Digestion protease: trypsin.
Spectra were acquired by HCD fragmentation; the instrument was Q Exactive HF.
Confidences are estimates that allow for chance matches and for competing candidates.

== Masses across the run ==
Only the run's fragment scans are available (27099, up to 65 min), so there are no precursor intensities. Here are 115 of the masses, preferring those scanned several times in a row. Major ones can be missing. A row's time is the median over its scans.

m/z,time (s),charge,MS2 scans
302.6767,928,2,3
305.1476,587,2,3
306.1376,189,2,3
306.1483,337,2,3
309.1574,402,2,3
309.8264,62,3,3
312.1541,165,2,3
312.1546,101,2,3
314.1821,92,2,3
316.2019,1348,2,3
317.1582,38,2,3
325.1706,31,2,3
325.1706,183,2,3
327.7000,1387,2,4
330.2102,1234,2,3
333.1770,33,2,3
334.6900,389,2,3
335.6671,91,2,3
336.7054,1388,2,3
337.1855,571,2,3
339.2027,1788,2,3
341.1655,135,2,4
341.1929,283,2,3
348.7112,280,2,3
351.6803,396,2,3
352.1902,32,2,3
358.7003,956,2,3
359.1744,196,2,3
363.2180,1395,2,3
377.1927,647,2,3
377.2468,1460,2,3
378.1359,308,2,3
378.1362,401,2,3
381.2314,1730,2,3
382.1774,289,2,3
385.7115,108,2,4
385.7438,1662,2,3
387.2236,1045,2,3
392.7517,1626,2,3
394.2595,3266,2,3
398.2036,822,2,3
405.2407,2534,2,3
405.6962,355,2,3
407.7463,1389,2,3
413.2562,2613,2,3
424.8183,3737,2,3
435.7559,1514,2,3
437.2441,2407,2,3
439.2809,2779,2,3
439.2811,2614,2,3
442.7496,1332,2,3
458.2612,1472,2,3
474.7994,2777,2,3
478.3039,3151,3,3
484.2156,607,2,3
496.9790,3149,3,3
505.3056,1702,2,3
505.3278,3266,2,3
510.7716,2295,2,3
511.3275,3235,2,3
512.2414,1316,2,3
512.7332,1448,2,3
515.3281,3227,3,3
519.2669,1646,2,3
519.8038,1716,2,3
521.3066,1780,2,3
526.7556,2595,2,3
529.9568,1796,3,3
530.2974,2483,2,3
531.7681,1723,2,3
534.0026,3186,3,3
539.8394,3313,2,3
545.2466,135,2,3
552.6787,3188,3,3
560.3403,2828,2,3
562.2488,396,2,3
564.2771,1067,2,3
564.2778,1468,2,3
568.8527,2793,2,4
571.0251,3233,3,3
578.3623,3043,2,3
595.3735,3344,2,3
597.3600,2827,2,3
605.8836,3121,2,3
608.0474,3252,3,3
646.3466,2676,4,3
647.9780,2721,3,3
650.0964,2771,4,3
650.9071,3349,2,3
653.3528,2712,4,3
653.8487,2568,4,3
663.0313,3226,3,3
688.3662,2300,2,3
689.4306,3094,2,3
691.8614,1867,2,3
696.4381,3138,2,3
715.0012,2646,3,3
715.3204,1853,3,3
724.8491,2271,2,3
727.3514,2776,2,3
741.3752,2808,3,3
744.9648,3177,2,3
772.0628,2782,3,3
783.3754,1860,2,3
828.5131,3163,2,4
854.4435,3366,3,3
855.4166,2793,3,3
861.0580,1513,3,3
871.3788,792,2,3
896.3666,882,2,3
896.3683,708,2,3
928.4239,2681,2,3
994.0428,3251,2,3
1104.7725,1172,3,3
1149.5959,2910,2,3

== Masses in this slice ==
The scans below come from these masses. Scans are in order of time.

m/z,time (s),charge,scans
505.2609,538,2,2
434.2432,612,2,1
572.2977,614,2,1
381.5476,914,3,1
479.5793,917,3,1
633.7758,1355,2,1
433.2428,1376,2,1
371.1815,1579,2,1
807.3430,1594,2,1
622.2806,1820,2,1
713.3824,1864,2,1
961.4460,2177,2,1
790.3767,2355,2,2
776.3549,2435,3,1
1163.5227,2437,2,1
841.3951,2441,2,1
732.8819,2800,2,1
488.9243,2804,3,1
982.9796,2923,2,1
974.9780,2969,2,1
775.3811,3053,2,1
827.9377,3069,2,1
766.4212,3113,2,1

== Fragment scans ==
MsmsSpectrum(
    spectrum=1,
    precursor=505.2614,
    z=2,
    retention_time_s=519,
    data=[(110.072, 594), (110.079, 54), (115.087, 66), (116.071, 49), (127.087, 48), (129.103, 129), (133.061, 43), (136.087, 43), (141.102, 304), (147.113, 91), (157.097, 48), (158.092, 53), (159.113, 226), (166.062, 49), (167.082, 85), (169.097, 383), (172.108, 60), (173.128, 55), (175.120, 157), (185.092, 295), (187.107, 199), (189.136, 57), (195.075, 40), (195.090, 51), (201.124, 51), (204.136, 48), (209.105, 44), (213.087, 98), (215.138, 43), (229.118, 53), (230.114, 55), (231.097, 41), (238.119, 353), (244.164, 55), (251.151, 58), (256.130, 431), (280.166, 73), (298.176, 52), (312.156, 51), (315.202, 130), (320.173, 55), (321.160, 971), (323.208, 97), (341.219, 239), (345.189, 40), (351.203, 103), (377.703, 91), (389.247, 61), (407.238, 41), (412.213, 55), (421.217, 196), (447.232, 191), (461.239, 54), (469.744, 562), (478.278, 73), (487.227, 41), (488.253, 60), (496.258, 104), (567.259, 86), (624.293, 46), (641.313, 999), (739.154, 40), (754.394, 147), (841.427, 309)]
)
Ion assignments: 110.072 -> imm(H) | 141.102 -> a2 | 157.097 -> internal PS-CO | 167.082 -> internal PS-H2O | 169.097 -> b2 | 172.108 -> y1-NH3 | 173.128 -> internal SI-CO | 185.092 -> internal PS | 189.136 -> y1 | 195.090 -> internal HG | 201.124 -> internal SI | 238.119 -> b3-H2O | 251.151 -> internal IH | 256.130 -> b3 | 280.166 -> internal PSI-H2O | 298.176 -> internal PSI | 312.156 -> y7-H2O^2+ | 321.160 -> y7^2+ | 351.203 -> b4-H2O | 377.703 -> y8^2+ | 412.213 -> y9-H2O^2+ | 421.217 -> y9^2+ | 447.232 -> y5 | 469.744 -> y10^2+ | 487.227 -> y6-NH3 | 496.258 -> p-H2O^2+ | 624.293 -> y7-NH3 | 641.313 -> y7 | 754.394 -> y8 | 841.427 -> y9
Rank 1: APSIHGGSGGR[Methyl]
Certainty: likely

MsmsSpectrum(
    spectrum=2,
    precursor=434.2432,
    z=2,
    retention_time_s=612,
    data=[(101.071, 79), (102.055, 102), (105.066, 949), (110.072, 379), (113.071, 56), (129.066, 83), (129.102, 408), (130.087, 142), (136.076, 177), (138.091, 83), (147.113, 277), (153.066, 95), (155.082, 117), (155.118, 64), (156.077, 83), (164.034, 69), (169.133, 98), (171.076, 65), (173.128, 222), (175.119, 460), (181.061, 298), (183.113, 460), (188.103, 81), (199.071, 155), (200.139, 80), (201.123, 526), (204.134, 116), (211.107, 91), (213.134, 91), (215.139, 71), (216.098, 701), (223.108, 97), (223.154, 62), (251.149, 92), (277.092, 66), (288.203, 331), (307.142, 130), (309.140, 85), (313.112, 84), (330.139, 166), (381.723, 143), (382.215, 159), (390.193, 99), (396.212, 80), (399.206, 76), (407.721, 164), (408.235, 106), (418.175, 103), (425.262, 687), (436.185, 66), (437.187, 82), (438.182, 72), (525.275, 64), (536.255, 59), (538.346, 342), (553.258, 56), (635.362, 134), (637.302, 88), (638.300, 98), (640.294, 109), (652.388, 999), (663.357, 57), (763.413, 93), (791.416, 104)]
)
Ion assignments: 101.071 -> imm(Q) | 110.072 -> imm(H) | 175.119 -> y1 | 188.103 -> a2 | 199.071 -> b2-NH3 | 216.098 -> b2 | 223.154 -> internal IH-CO | 251.149 -> internal IH | 288.203 -> y2 | 313.112 -> b3-NH3 | 330.139 -> b3 | 382.215 -> y6-NH3^2+ | 408.235 -> y3-NH3 | 425.262 -> y3 | 538.346 -> y4 | 635.362 -> y5-NH3 | 652.388 -> y5
Rank 1: SQNIHIR
Certainty: confident

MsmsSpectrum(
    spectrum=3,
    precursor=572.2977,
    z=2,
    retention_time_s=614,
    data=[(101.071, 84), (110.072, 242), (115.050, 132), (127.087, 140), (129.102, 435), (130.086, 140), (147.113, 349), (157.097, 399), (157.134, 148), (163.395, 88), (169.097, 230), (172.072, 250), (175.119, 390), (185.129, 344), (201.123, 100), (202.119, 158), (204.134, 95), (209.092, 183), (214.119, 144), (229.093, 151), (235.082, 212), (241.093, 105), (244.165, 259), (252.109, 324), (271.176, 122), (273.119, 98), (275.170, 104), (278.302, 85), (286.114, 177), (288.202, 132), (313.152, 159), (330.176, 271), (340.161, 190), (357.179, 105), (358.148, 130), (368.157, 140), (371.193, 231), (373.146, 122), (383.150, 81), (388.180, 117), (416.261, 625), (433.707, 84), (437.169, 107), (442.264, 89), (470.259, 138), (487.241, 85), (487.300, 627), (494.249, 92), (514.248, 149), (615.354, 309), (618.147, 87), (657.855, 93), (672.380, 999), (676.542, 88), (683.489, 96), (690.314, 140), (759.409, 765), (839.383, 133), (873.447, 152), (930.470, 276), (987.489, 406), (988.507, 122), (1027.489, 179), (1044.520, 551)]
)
Ion assignments: 101.071 -> imm(Q) | 115.050 -> internal GG | 129.102 -> a2 | 157.097 -> b2 | 157.134 -> internal AI-CO | 172.072 -> internal GN | 175.119 -> y1 | 185.129 -> internal AI | 214.119 -> b3 | 229.093 -> internal GGN | 271.176 -> y2-NH3 | 273.119 -> internal SGQ | 286.114 -> internal GGGN | 288.202 -> y2 | 368.157 -> b5-NH3 | 416.261 -> y4 | 487.300 -> y5 | 494.249 -> y11^2+ | 514.248 -> y12-NH3^2+ | 615.354 -> y6 | 672.380 -> y7 | 759.409 -> y8 | 873.447 -> y9 | 930.470 -> y10 | 987.489 -> y11 | 1027.489 -> y12-NH3 | 1044.520 -> y12
Rank 1: VGGGNSGQAGAIR
Certainty: confident

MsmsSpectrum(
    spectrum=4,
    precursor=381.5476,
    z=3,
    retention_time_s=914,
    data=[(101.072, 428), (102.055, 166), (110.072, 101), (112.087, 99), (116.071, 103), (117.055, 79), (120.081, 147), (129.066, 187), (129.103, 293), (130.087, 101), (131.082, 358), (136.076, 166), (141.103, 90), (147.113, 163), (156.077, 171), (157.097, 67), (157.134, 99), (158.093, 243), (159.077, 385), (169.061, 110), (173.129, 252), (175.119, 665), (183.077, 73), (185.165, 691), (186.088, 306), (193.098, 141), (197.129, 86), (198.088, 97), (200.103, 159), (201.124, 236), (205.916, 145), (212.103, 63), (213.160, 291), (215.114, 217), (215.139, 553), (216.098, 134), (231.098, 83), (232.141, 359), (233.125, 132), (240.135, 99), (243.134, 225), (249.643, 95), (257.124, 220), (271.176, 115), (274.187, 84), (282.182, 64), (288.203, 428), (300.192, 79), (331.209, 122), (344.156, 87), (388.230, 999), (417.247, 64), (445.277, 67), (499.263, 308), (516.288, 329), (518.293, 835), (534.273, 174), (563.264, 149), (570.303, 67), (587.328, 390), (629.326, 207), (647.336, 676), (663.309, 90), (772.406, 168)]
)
Ion assignments: 101.072 -> imm(Q) | 112.087 -> imm(R-NH3) | 158.093 -> y1-NH3 | 175.119 -> y1 | 185.165 -> a2 | 198.088 -> internal SAG-H2O | 213.160 -> b2 | 215.114 -> y2-NH3 | 216.098 -> internal SAG | 232.141 -> y2 | 257.124 -> internal AGQ | 282.182 -> b3-H2O | 300.192 -> b3 | 331.209 -> y3 | 344.156 -> internal SAGQ | 388.230 -> y4 | 499.263 -> y5-NH3 | 516.288 -> y5 | 570.303 -> y6-NH3 | 587.328 -> y6 | 772.406 -> y8
Rank 1: VLSAGQAQGVGR
Certainty: confident

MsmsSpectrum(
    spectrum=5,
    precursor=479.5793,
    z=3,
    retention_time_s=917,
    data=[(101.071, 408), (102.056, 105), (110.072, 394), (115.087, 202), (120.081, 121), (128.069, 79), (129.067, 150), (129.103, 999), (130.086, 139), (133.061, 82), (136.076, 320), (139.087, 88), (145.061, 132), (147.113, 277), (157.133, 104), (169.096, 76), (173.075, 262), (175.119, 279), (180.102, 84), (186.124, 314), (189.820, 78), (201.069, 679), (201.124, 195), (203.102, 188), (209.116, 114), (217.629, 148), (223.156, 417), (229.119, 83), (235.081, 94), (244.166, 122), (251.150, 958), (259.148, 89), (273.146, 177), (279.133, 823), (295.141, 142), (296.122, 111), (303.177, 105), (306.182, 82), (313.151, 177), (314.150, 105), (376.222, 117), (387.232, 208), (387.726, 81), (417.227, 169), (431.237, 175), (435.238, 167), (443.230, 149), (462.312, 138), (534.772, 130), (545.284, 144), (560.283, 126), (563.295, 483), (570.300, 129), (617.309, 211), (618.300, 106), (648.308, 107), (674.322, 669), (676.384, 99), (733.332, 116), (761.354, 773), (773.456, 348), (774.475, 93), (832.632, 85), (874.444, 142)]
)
Ion assignments: 101.071 -> imm(Q) | 102.056 -> imm(E) | 110.072 -> imm(H) | 175.119 -> y1 | 209.116 -> b4-H2O^2+ | 223.156 -> a2 | 251.150 -> b2 | 273.146 -> b5-H2O^2+ | 295.141 -> internal PSQ-H2O | 303.177 -> y2 | 313.151 -> internal PSQ | 417.227 -> b4-H2O | 431.237 -> y3 | 435.238 -> b4 | 545.284 -> b5-H2O | 560.283 -> y4 | 563.295 -> b5 | 617.309 -> y5 | 674.322 -> y6 | 676.384 -> b6 | 761.354 -> y7 | 874.444 -> y8
Rank 1: HLPSQLSGGEQQR
Certainty: confident

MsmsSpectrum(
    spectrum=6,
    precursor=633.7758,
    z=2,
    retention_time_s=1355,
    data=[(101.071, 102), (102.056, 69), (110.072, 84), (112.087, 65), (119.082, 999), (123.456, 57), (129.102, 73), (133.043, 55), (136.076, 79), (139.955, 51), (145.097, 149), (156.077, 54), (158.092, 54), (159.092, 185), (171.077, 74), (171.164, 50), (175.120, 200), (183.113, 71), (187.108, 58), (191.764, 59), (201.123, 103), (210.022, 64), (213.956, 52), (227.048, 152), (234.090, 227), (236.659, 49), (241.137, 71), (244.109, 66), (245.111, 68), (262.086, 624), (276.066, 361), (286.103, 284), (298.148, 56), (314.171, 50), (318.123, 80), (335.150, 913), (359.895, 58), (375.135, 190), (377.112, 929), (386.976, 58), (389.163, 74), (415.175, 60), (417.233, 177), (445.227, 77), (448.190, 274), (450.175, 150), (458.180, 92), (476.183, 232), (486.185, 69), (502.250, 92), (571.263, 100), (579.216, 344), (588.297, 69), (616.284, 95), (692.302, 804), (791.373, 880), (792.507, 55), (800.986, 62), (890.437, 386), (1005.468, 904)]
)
Ion assignments: 102.056 -> imm(E) | 112.087 -> imm(R-NH3) | 133.043 -> imm(C(cam)) | 158.092 -> y1-NH3 | 175.120 -> y1 | 234.090 -> a2 | 262.086 -> b2 | 276.066 -> internal C[Carbamidomethyl]D | 314.171 -> internal DVV | 318.123 -> y2-NH3 | 335.150 -> y2 | 375.135 -> internal C[Carbamidomethyl]DV | 377.112 -> b3 | 450.175 -> y3 | 476.183 -> b4 | 579.216 -> y4 | 692.302 -> y5 | 791.373 -> y6 | 890.437 -> y7 | 1005.468 -> y8
Rank 1: TC[Carbamidomethyl]DVVLEDC[Carbamidomethyl]R
Certainty: confident

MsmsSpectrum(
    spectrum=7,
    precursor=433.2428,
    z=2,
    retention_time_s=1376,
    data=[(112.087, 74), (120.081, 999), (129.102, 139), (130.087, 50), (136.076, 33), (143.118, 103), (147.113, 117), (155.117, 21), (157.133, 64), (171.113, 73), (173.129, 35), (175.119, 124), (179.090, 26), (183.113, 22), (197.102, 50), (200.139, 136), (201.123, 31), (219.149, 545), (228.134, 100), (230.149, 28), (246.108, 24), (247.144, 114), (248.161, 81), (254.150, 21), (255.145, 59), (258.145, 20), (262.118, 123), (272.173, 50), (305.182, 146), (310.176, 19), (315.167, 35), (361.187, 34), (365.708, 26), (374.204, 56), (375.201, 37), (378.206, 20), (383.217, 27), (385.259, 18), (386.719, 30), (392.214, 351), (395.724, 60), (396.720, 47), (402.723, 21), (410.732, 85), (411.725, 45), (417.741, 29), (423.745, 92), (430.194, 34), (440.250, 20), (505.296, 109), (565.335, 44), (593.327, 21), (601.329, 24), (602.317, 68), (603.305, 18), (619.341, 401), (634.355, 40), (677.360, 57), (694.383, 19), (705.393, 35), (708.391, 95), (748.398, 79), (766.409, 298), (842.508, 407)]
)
Ion assignments: 120.081 -> imm(F) | 129.102 -> y1-H2O | 130.087 -> y1-NH3 | 147.113 -> y1 | 173.129 -> internal IS-CO | 183.113 -> internal IS-H2O | 200.139 -> internal NI-CO | 201.123 -> internal IS | 219.149 -> a2 | 228.134 -> internal NI | 230.149 -> y2-H2O | 246.108 -> internal SGT | 247.144 -> b2 | 248.161 -> y2 | 258.145 -> internal ISG | 262.118 -> internal FN | 305.182 -> y3 | 310.176 -> y6^2+ | 315.167 -> internal NIS | 361.187 -> b3 | 374.204 -> y4-H2O | 375.201 -> internal FNI | 392.214 -> y4 | 505.296 -> y5 | 601.329 -> y6-H2O | 602.317 -> y6-NH3 | 619.341 -> y6 | 748.398 -> y7-H2O | 766.409 -> y7
Rank 1: VFNISGTK
Certainty: confident

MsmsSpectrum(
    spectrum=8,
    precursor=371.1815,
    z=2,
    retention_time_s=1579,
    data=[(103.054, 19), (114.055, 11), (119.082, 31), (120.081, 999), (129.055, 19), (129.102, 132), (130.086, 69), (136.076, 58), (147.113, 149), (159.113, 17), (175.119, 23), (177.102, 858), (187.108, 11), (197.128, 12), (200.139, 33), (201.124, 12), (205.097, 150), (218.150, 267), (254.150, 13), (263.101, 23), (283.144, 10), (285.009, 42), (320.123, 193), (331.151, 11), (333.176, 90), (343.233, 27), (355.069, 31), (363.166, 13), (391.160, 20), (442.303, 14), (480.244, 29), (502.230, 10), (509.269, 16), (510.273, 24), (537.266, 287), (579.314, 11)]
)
Ion assignments: 120.081 -> imm(F) | 129.102 -> y1-H2O | 130.086 -> y1-NH3 | 147.113 -> y1 | 177.102 -> a2 | 200.139 -> y2-H2O | 201.124 -> y2-NH3 | 205.097 -> b2 | 218.150 -> y2 | 263.101 -> internal FD | 320.123 -> internal GFD | 333.176 -> y3 | 391.160 -> internal GFDA | 480.244 -> y4 | 537.266 -> y5
Rank 1: GFGFDAK
Certainty: confident

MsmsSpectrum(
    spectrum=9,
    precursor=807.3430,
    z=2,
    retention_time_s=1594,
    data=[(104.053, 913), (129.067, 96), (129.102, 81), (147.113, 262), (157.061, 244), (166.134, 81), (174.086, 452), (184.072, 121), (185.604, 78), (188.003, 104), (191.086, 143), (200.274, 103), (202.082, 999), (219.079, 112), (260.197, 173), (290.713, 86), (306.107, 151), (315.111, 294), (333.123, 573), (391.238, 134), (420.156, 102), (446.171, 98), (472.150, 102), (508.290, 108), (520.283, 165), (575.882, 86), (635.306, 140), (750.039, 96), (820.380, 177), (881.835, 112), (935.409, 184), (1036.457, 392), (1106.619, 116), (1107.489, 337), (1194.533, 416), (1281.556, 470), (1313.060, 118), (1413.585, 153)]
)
Ion assignments: 104.053 -> imm(M) | 129.102 -> y1-H2O | 147.113 -> y1 | 174.086 -> a2 | 184.072 -> b2-H2O | 191.086 -> internal SM-CO | 202.082 -> b2 | 219.079 -> internal SM | 260.197 -> y2 | 315.111 -> b3-H2O | 333.123 -> b3 | 391.238 -> y3 | 420.156 -> b4 | 520.283 -> y4 | 635.306 -> y5 | 820.380 -> y7 | 935.409 -> y8 | 1036.457 -> y9 | 1107.489 -> y10 | 1194.533 -> y11 | 1281.556 -> y12
Rank 1: NSMSSATDNADEMIK
Certainty: confident

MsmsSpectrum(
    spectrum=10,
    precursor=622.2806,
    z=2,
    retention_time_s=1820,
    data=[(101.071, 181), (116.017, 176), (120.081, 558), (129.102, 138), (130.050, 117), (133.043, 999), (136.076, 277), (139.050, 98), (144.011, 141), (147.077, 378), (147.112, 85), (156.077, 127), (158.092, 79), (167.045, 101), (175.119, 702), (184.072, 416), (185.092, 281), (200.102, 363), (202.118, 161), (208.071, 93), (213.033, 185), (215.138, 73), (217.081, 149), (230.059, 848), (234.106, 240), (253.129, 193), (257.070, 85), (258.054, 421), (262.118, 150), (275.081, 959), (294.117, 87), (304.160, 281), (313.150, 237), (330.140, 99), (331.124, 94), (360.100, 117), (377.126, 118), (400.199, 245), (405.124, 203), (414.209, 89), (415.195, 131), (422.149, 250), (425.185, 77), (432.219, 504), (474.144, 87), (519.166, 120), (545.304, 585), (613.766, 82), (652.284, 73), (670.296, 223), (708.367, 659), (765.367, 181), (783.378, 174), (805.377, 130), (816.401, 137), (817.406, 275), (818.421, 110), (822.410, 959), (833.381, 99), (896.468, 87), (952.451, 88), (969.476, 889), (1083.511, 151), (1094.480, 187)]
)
Ion assignments: 101.071 -> imm(Q) | 120.081 -> imm(F) | 133.043 -> a1 | 136.076 -> imm(Y) | 158.092 -> y1-NH3 | 175.119 -> y1 | 257.070 -> b2-H2O | 258.054 -> b2-NH3 | 262.118 -> internal NF | 275.081 -> b2 | 304.160 -> y2 | 405.124 -> b3-NH3 | 414.209 -> y3-H2O | 415.195 -> y3-NH3 | 422.149 -> b3 | 432.219 -> y3 | 519.166 -> b4-NH3 | 545.304 -> y4 | 613.766 -> p-NH3^2+ | 708.367 -> y5 | 805.377 -> y6-NH3 | 822.410 -> y6 | 952.451 -> y7-NH3 | 969.476 -> y7 | 1083.511 -> y8
Rank 1: C[Carbamidomethyl]NFNYLQER
Certainty: confident

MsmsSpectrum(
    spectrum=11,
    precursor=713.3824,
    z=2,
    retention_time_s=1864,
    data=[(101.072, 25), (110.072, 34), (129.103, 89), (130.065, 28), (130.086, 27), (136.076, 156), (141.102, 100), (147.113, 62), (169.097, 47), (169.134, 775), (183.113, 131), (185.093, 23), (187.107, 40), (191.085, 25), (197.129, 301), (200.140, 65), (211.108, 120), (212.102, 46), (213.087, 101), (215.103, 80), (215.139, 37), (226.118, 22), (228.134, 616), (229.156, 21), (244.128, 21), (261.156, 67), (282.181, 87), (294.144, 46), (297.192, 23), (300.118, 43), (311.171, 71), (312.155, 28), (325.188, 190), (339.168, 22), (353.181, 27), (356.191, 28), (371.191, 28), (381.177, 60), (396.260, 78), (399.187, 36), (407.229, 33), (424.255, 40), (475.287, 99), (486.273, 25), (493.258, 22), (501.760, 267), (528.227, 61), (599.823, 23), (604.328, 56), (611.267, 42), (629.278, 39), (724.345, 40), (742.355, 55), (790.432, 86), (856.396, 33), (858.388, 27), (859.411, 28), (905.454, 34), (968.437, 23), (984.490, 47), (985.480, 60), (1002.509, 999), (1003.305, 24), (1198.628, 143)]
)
Ion assignments: 129.103 -> y1-H2O | 130.086 -> y1-NH3 | 147.113 -> y1 | 169.097 -> internal SV-H2O | 169.134 -> internal PV-CO | 185.093 -> internal PD-CO | 187.107 -> internal SV | 197.129 -> internal PV | 200.140 -> a2 | 211.108 -> b2-NH3 | 212.102 -> internal NP | 213.087 -> internal PD | 215.139 -> internal TL | 228.134 -> b2 | 244.128 -> y2-NH3 | 261.156 -> y2 | 297.192 -> a3 | 300.118 -> internal PDS | 311.171 -> internal NPV | 312.155 -> internal VPD | 325.188 -> b3 | 396.260 -> a4 | 399.187 -> internal VPDS | 407.229 -> b4-NH3 | 424.255 -> b4 | 475.287 -> y4 | 501.760 -> y9^2+ | 528.227 -> internal PDSVE | 599.823 -> y11^2+ | 604.328 -> y5 | 629.278 -> internal PDSVET | 790.432 -> y7 | 905.454 -> y8 | 984.490 -> y9-H2O | 985.480 -> y9-NH3 | 1002.509 -> y9 | 1198.628 -> y11
Rank 1: LNPVPDSVETLNK
Certainty: confident

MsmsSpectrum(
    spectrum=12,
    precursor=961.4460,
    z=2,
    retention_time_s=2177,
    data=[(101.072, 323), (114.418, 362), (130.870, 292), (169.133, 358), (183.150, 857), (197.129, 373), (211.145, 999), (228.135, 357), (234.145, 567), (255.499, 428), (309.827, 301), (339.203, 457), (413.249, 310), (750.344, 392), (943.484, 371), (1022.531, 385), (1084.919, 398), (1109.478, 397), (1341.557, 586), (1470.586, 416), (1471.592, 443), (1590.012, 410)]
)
Ion assignments: nothing assigned
Rank 1: no confident match

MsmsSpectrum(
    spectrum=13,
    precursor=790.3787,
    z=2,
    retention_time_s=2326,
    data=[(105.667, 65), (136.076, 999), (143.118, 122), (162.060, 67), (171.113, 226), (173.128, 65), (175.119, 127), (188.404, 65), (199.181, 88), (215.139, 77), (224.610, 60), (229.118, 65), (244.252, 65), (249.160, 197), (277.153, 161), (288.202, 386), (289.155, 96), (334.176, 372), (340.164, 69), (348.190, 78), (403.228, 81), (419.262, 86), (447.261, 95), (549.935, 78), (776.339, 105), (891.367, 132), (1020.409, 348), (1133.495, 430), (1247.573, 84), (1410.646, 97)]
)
Ion assignments: 136.076 -> imm(Y) | 143.118 -> a2 | 171.113 -> b2 | 175.119 -> y1 | 229.118 -> internal DI | 249.160 -> internal YL-CO | 277.153 -> internal YL | 288.202 -> y2 | 334.176 -> b3 | 348.190 -> internal AYL | 403.228 -> y3 | 419.262 -> a4 | 447.261 -> b4 | 776.339 -> y6 | 891.367 -> y7 | 1020.409 -> y8 | 1133.495 -> y9
Rank 1: VAYLIEDEEDDIR
Certainty: confident

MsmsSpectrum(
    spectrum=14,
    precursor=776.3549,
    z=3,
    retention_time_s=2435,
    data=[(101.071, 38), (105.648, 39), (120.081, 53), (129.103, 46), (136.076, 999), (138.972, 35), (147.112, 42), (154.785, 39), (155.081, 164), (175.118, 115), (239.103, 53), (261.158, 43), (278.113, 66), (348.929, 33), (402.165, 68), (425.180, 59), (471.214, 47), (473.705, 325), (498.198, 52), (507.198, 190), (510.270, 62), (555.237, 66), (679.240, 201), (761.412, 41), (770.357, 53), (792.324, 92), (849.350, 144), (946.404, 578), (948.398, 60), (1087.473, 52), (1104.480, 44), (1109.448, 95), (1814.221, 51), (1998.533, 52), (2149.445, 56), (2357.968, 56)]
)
Ion assignments: 101.071 -> imm(Q) | 136.076 -> imm(Y) | 155.081 -> internal PG | 175.118 -> y1 | 425.180 -> y8^2+ | 473.705 -> y9^2+ | 507.198 -> y4 | 555.237 -> y10^2+ | 679.240 -> y6 | 770.357 -> b7 | 792.324 -> y7 | 849.350 -> y8 | 946.404 -> y9 | 948.398 -> y17-NH3^2+ | 1087.473 -> b10-NH3 | 1104.480 -> b10 | 1109.448 -> y10
Rank 1: IDQGLNENGYIYPGLGDC[Carbamidomethyl]GDR selected as M+1
Certainty: probable

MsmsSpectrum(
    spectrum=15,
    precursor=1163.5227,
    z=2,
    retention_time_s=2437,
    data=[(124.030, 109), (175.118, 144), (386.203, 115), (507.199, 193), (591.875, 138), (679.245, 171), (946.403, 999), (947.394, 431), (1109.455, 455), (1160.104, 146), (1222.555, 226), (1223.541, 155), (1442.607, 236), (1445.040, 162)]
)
Ion assignments: 175.118 -> y1 | 507.199 -> y4 | 679.245 -> y6 | 946.403 -> y9 | 1109.455 -> y10 | 1222.555 -> y11
Rank 1: IDQGLNENGYIYPGLGDC[Carbamidomethyl]GDR
Certainty: probable

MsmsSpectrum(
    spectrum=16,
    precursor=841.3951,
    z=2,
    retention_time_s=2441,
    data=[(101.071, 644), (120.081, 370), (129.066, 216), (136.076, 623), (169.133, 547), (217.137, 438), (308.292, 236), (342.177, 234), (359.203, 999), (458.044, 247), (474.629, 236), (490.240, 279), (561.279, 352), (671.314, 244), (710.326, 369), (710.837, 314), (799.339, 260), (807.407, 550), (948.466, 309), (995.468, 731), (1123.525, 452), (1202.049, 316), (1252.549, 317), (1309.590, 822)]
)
Ion assignments: 101.071 -> imm(Q) | 120.081 -> imm(F) | 217.137 -> a2 | 342.177 -> y3-NH3 | 359.203 -> y3 | 490.240 -> y4 | 561.279 -> y5 | 710.326 -> y13-H2O^2+ | 807.407 -> y7 | 995.468 -> y9 | 1123.525 -> y10 | 1309.590 -> y12
Rank 1: LMQGEQGMFVAMPSR
Certainty: confident

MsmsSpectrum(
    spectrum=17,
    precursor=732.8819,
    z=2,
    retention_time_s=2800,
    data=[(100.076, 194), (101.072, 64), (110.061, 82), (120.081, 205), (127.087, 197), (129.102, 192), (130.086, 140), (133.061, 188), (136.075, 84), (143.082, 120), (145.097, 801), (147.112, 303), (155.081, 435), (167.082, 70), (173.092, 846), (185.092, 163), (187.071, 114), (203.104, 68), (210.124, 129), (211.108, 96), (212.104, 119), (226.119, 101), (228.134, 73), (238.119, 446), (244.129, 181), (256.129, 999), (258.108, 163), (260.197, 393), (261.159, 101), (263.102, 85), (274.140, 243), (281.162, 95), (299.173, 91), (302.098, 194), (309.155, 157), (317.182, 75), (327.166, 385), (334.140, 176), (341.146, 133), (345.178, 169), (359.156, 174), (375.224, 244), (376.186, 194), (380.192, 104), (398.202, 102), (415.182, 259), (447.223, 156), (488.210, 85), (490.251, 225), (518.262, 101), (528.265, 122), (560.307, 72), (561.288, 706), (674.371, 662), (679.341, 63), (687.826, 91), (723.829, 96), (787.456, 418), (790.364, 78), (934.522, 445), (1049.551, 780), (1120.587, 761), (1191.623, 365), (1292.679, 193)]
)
Ion assignments: 120.081 -> imm(F) | 129.102 -> y1-H2O | 130.086 -> y1-NH3 | 143.082 -> internal AA | 145.097 -> a2 | 147.112 -> y1 | 155.081 -> b2-H2O | 173.092 -> b2 | 185.092 -> internal TT-H2O | 187.071 -> internal AD | 203.104 -> internal TT | 226.119 -> internal TAA-H2O | 244.129 -> internal TAA | 256.129 -> b3-H2O | 258.108 -> internal AAD | 260.197 -> y2 | 261.159 -> internal FI | 263.102 -> internal DF | 274.140 -> b3 | 302.098 -> internal ADD | 317.182 -> a4 | 327.166 -> b4-H2O | 334.140 -> internal ADF | 345.178 -> b4 | 359.156 -> internal TAAD | 375.224 -> y3 | 376.186 -> internal DFI | 398.202 -> b5-H2O | 415.182 -> internal IADD | 447.223 -> internal ADFI | 490.251 -> y4 | 561.288 -> y5 | 674.371 -> y6 | 787.456 -> y7 | 934.522 -> y8 | 1049.551 -> y9 | 1120.587 -> y10 | 1191.623 -> y11 | 1292.679 -> y12
Rank 1: ATTAADFIIADDLK
Certainty: confident

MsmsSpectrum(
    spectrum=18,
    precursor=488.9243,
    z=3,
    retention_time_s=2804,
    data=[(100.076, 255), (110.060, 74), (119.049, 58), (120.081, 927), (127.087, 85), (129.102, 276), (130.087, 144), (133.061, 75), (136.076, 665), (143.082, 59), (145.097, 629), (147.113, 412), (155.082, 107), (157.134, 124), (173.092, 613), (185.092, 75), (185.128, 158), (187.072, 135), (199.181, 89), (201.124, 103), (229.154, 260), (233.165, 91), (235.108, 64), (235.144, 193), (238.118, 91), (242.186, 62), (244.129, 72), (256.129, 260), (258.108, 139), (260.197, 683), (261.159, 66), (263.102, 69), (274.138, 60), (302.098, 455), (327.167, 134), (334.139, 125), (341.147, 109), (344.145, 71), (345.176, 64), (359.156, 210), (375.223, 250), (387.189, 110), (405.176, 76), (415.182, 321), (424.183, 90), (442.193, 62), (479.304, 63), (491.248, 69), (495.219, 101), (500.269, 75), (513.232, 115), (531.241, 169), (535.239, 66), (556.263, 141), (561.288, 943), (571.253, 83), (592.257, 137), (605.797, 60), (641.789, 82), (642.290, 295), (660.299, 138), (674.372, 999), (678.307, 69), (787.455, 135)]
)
The same neutral mass as scan 17, in a different charge state and at about the same time. The peaks in common include that scan's b3, b4, y1, y2, y3, y5, y6 and y7.
Ion assignments: 120.081 -> imm(F) | 129.102 -> y1-H2O | 130.087 -> y1-NH3 | 143.082 -> internal AA | 145.097 -> a2 | 147.113 -> y1 | 155.082 -> b2-H2O | 157.134 -> internal IA-CO | 173.092 -> b2 | 185.128 -> internal IA | 187.072 -> internal AD | 233.165 -> internal FI-CO | 235.108 -> internal DF-CO | 242.186 -> y2-H2O | 244.129 -> internal TAA | 256.129 -> b3-H2O | 258.108 -> internal AAD | 260.197 -> y2 | 261.159 -> internal FI | 263.102 -> internal DF | 274.138 -> b3 | 302.098 -> internal ADD | 327.167 -> b4-H2O | 334.139 -> internal ADF | 344.145 -> internal DDL | 345.176 -> b4 | 359.156 -> internal TAAD | 375.223 -> y3 | 405.176 -> internal AADF | 415.182 -> internal IADD | 513.232 -> b6-H2O | 531.241 -> b6 | 561.288 -> y5 | 660.299 -> b7-H2O | 674.372 -> y6 | 678.307 -> b7 | 787.455 -> y7
Rank 1: ATTAADFIIADDLK
Certainty: confident

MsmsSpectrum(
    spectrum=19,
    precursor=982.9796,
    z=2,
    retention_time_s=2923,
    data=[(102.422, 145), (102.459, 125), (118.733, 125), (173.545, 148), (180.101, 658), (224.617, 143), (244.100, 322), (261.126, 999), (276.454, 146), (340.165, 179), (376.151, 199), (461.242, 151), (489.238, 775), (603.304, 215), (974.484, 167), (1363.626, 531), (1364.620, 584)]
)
Ion assignments: 261.126 -> b2 | 376.151 -> internal M[Oxidation]ID | 461.242 -> a4 | 489.238 -> b4 | 603.304 -> y5 | 974.484 -> p-NH3^2+ | 1363.626 -> y12 | 1364.620 -> y12 isotope
Rank 1: IM[Oxidation]IDIPFSNTVDTPEEK
Certainty: probable

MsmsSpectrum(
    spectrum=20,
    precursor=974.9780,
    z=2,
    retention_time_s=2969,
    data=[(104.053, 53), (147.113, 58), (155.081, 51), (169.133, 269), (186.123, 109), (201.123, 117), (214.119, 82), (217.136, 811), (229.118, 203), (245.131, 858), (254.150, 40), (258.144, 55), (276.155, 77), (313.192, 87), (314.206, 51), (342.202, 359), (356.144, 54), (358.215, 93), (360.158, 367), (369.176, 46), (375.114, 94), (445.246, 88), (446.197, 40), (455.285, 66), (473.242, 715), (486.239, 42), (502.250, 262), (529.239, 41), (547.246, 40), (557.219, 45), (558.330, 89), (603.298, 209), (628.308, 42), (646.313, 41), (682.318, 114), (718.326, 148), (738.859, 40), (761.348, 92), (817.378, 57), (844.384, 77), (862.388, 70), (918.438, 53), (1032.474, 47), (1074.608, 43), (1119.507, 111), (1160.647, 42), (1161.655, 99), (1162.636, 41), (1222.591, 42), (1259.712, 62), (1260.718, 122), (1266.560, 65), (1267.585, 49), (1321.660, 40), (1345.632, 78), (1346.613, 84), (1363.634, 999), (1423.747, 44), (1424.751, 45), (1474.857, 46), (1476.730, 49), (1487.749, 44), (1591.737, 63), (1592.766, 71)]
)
Relative to scan 19, the neutral mass is about 16.00 Da lighter. Shared peaks include scan 19's y5 and y12. Moved by the same mass: that scan's b4 to 473.242.
Ion assignments: 104.053 -> imm(M) | 147.113 -> y1 | 201.123 -> internal TV | 217.136 -> a2 | 229.118 -> internal ID | 245.131 -> b2 | 258.144 -> y2-H2O | 276.155 -> y2 | 342.202 -> internal IDI | 356.144 -> internal PEE | 358.215 -> b3 | 360.158 -> internal MID | 445.246 -> a4 | 473.242 -> b4 | 502.250 -> y4 | 547.246 -> internal PFSNT | 603.298 -> y5 | 682.318 -> y12^2+ | 718.326 -> y6 | 738.859 -> y13^2+ | 817.378 -> y7 | 918.438 -> y8 | 1032.474 -> y9 | 1119.507 -> y10 | 1266.560 -> y11 | 1345.632 -> y12-H2O | 1346.613 -> y12-NH3 | 1363.634 -> y12 | 1476.730 -> y13 | 1591.737 -> y14
Rank 1: IMIDIPFSNTVDTPEEK
Certainty: confident

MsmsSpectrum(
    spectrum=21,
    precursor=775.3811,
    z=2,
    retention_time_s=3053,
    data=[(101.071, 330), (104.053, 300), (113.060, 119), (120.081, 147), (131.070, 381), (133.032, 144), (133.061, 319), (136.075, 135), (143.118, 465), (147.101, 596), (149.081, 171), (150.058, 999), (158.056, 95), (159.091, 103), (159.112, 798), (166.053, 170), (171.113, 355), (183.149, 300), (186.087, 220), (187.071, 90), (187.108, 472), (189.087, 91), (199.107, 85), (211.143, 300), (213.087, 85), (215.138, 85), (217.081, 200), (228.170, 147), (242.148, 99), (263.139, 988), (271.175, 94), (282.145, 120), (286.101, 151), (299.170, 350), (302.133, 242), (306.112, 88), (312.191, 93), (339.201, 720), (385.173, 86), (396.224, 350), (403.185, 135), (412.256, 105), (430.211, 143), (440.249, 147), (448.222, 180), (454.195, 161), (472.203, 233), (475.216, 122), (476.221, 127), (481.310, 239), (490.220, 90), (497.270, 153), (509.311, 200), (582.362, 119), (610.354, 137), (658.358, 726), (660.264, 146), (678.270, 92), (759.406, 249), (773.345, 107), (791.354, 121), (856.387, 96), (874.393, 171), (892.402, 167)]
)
Ion assignments: 101.071 -> imm(Q) | 104.053 -> imm(M) | 143.118 -> internal GL-CO | 150.058 -> y1 | 159.112 -> a2 | 171.113 -> internal GL | 183.149 -> internal PL-CO | 186.087 -> internal QG | 187.108 -> b2 | 189.087 -> internal TS | 199.107 -> internal TP | 211.143 -> internal PL | 215.138 -> internal LT | 217.081 -> internal DT | 242.148 -> internal LQ | 263.139 -> y2 | 299.170 -> internal LQG | 302.133 -> b3 | 312.191 -> internal LTP | 339.201 -> internal PLQ | 385.173 -> b4-H2O | 396.224 -> internal PLQG | 403.185 -> b4 | 412.256 -> internal LQGL | 430.211 -> y4-H2O | 440.249 -> internal TPLQ | 448.222 -> y4 | 472.203 -> b5-H2O | 490.220 -> b5 | 509.311 -> internal PLQGL | 658.358 -> y6 | 660.264 -> b7-H2O | 678.270 -> b7 | 759.406 -> y7 | 773.345 -> b8-H2O | 791.354 -> b8 | 874.393 -> b9-H2O | 892.402 -> b9
Rank 1: SVDTSMGLTPLQGLM
Certainty: confident

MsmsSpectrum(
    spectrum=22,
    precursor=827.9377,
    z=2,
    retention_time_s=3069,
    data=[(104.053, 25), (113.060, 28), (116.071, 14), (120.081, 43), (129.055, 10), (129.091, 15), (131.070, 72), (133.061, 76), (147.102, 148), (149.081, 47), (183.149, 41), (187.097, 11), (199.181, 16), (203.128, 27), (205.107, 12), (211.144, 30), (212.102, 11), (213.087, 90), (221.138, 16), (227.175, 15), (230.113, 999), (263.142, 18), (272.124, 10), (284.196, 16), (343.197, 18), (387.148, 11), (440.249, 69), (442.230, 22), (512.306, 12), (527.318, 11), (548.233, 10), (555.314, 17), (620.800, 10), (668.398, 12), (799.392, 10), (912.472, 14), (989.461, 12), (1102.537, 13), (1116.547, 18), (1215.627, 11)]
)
Ion assignments: 120.081 -> imm(F) | 133.061 -> y1 | 183.149 -> internal PL-CO | 199.181 -> a2 | 211.144 -> internal PL | 212.102 -> y2-H2O | 213.087 -> y2-NH3 | 227.175 -> b2 | 230.113 -> y2 | 272.124 -> internal DGV | 284.196 -> b3 | 343.197 -> y3 | 387.148 -> internal DGVD | 440.249 -> y4 | 512.306 -> b5 | 668.398 -> b7 | 912.472 -> b9 | 1116.547 -> b11 | 1215.627 -> b12
Rank 1: LLGIDGVDEFGVPLPN
Certainty: confident

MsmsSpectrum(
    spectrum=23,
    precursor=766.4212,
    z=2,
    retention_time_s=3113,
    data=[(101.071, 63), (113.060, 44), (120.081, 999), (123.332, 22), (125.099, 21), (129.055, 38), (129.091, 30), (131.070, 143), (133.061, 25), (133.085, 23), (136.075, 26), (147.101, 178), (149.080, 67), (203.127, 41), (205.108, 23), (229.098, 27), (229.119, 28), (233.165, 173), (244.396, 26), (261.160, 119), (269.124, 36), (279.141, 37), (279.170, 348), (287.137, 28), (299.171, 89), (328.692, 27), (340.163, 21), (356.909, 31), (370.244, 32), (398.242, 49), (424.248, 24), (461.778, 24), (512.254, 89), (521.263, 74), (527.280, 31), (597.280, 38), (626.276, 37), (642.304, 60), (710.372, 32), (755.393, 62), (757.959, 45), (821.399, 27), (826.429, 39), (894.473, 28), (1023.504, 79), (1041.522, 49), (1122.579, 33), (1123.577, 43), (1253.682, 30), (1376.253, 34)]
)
Ion assignments: 101.071 -> imm(Q) | 120.081 -> imm(F) | 229.119 -> internal VE | 261.160 -> y2-H2O | 269.124 -> internal ANT-H2O | 279.170 -> y2 | 287.137 -> internal ANT | 299.171 -> b3 | 370.244 -> a4 | 398.242 -> b4 | 527.280 -> b5 | 642.304 -> b6 | 755.393 -> b7 | 826.429 -> b8 | 1023.504 -> b10-H2O | 1041.522 -> b10 | 1122.579 -> b11-H2O | 1123.577 -> b11-H2O isotope | 1253.682 -> b12
Rank 1: LGQVEDIANTVLFL
Certainty: confident

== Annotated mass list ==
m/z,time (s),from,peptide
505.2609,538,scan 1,APSIHGGSGGR[Methyl] (uncertain)
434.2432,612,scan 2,SQNIHIR
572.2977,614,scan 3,VGGGNSGQAGAIR
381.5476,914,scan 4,VLSAGQAQGVGR
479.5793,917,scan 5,HLPSQLSGGEQQR
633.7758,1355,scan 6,TC[Carbamidomethyl]DVVLEDC[Carbamidomethyl]R
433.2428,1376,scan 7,VFNISGTK
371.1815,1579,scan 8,GFGFDAK
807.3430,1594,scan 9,NSMSSATDNADEMIK
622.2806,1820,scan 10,C[Carbamidomethyl]NFNYLQER
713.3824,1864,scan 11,LNPVPDSVETLNK
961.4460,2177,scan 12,unlabelled
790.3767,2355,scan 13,VAYLIEDEEDDIR
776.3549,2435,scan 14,IDQGLNENGYIYPGLGDC[Carbamidomethyl]GDR selected as M+1
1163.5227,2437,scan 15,IDQGLNENGYIYPGLGDC[Carbamidomethyl]GDR
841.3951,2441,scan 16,LMQGEQGMFVAMPSR
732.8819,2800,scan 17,ATTAADFIIADDLK
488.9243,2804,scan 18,ATTAADFIIADDLK
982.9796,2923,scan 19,IM[Oxidation]IDIPFSNTVDTPEEK
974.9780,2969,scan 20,IMIDIPFSNTVDTPEEK
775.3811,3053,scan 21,SVDTSMGLTPLQGLM
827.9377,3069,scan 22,LLGIDGVDEFGVPLPN
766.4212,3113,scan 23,LGQVEDIANTVLFL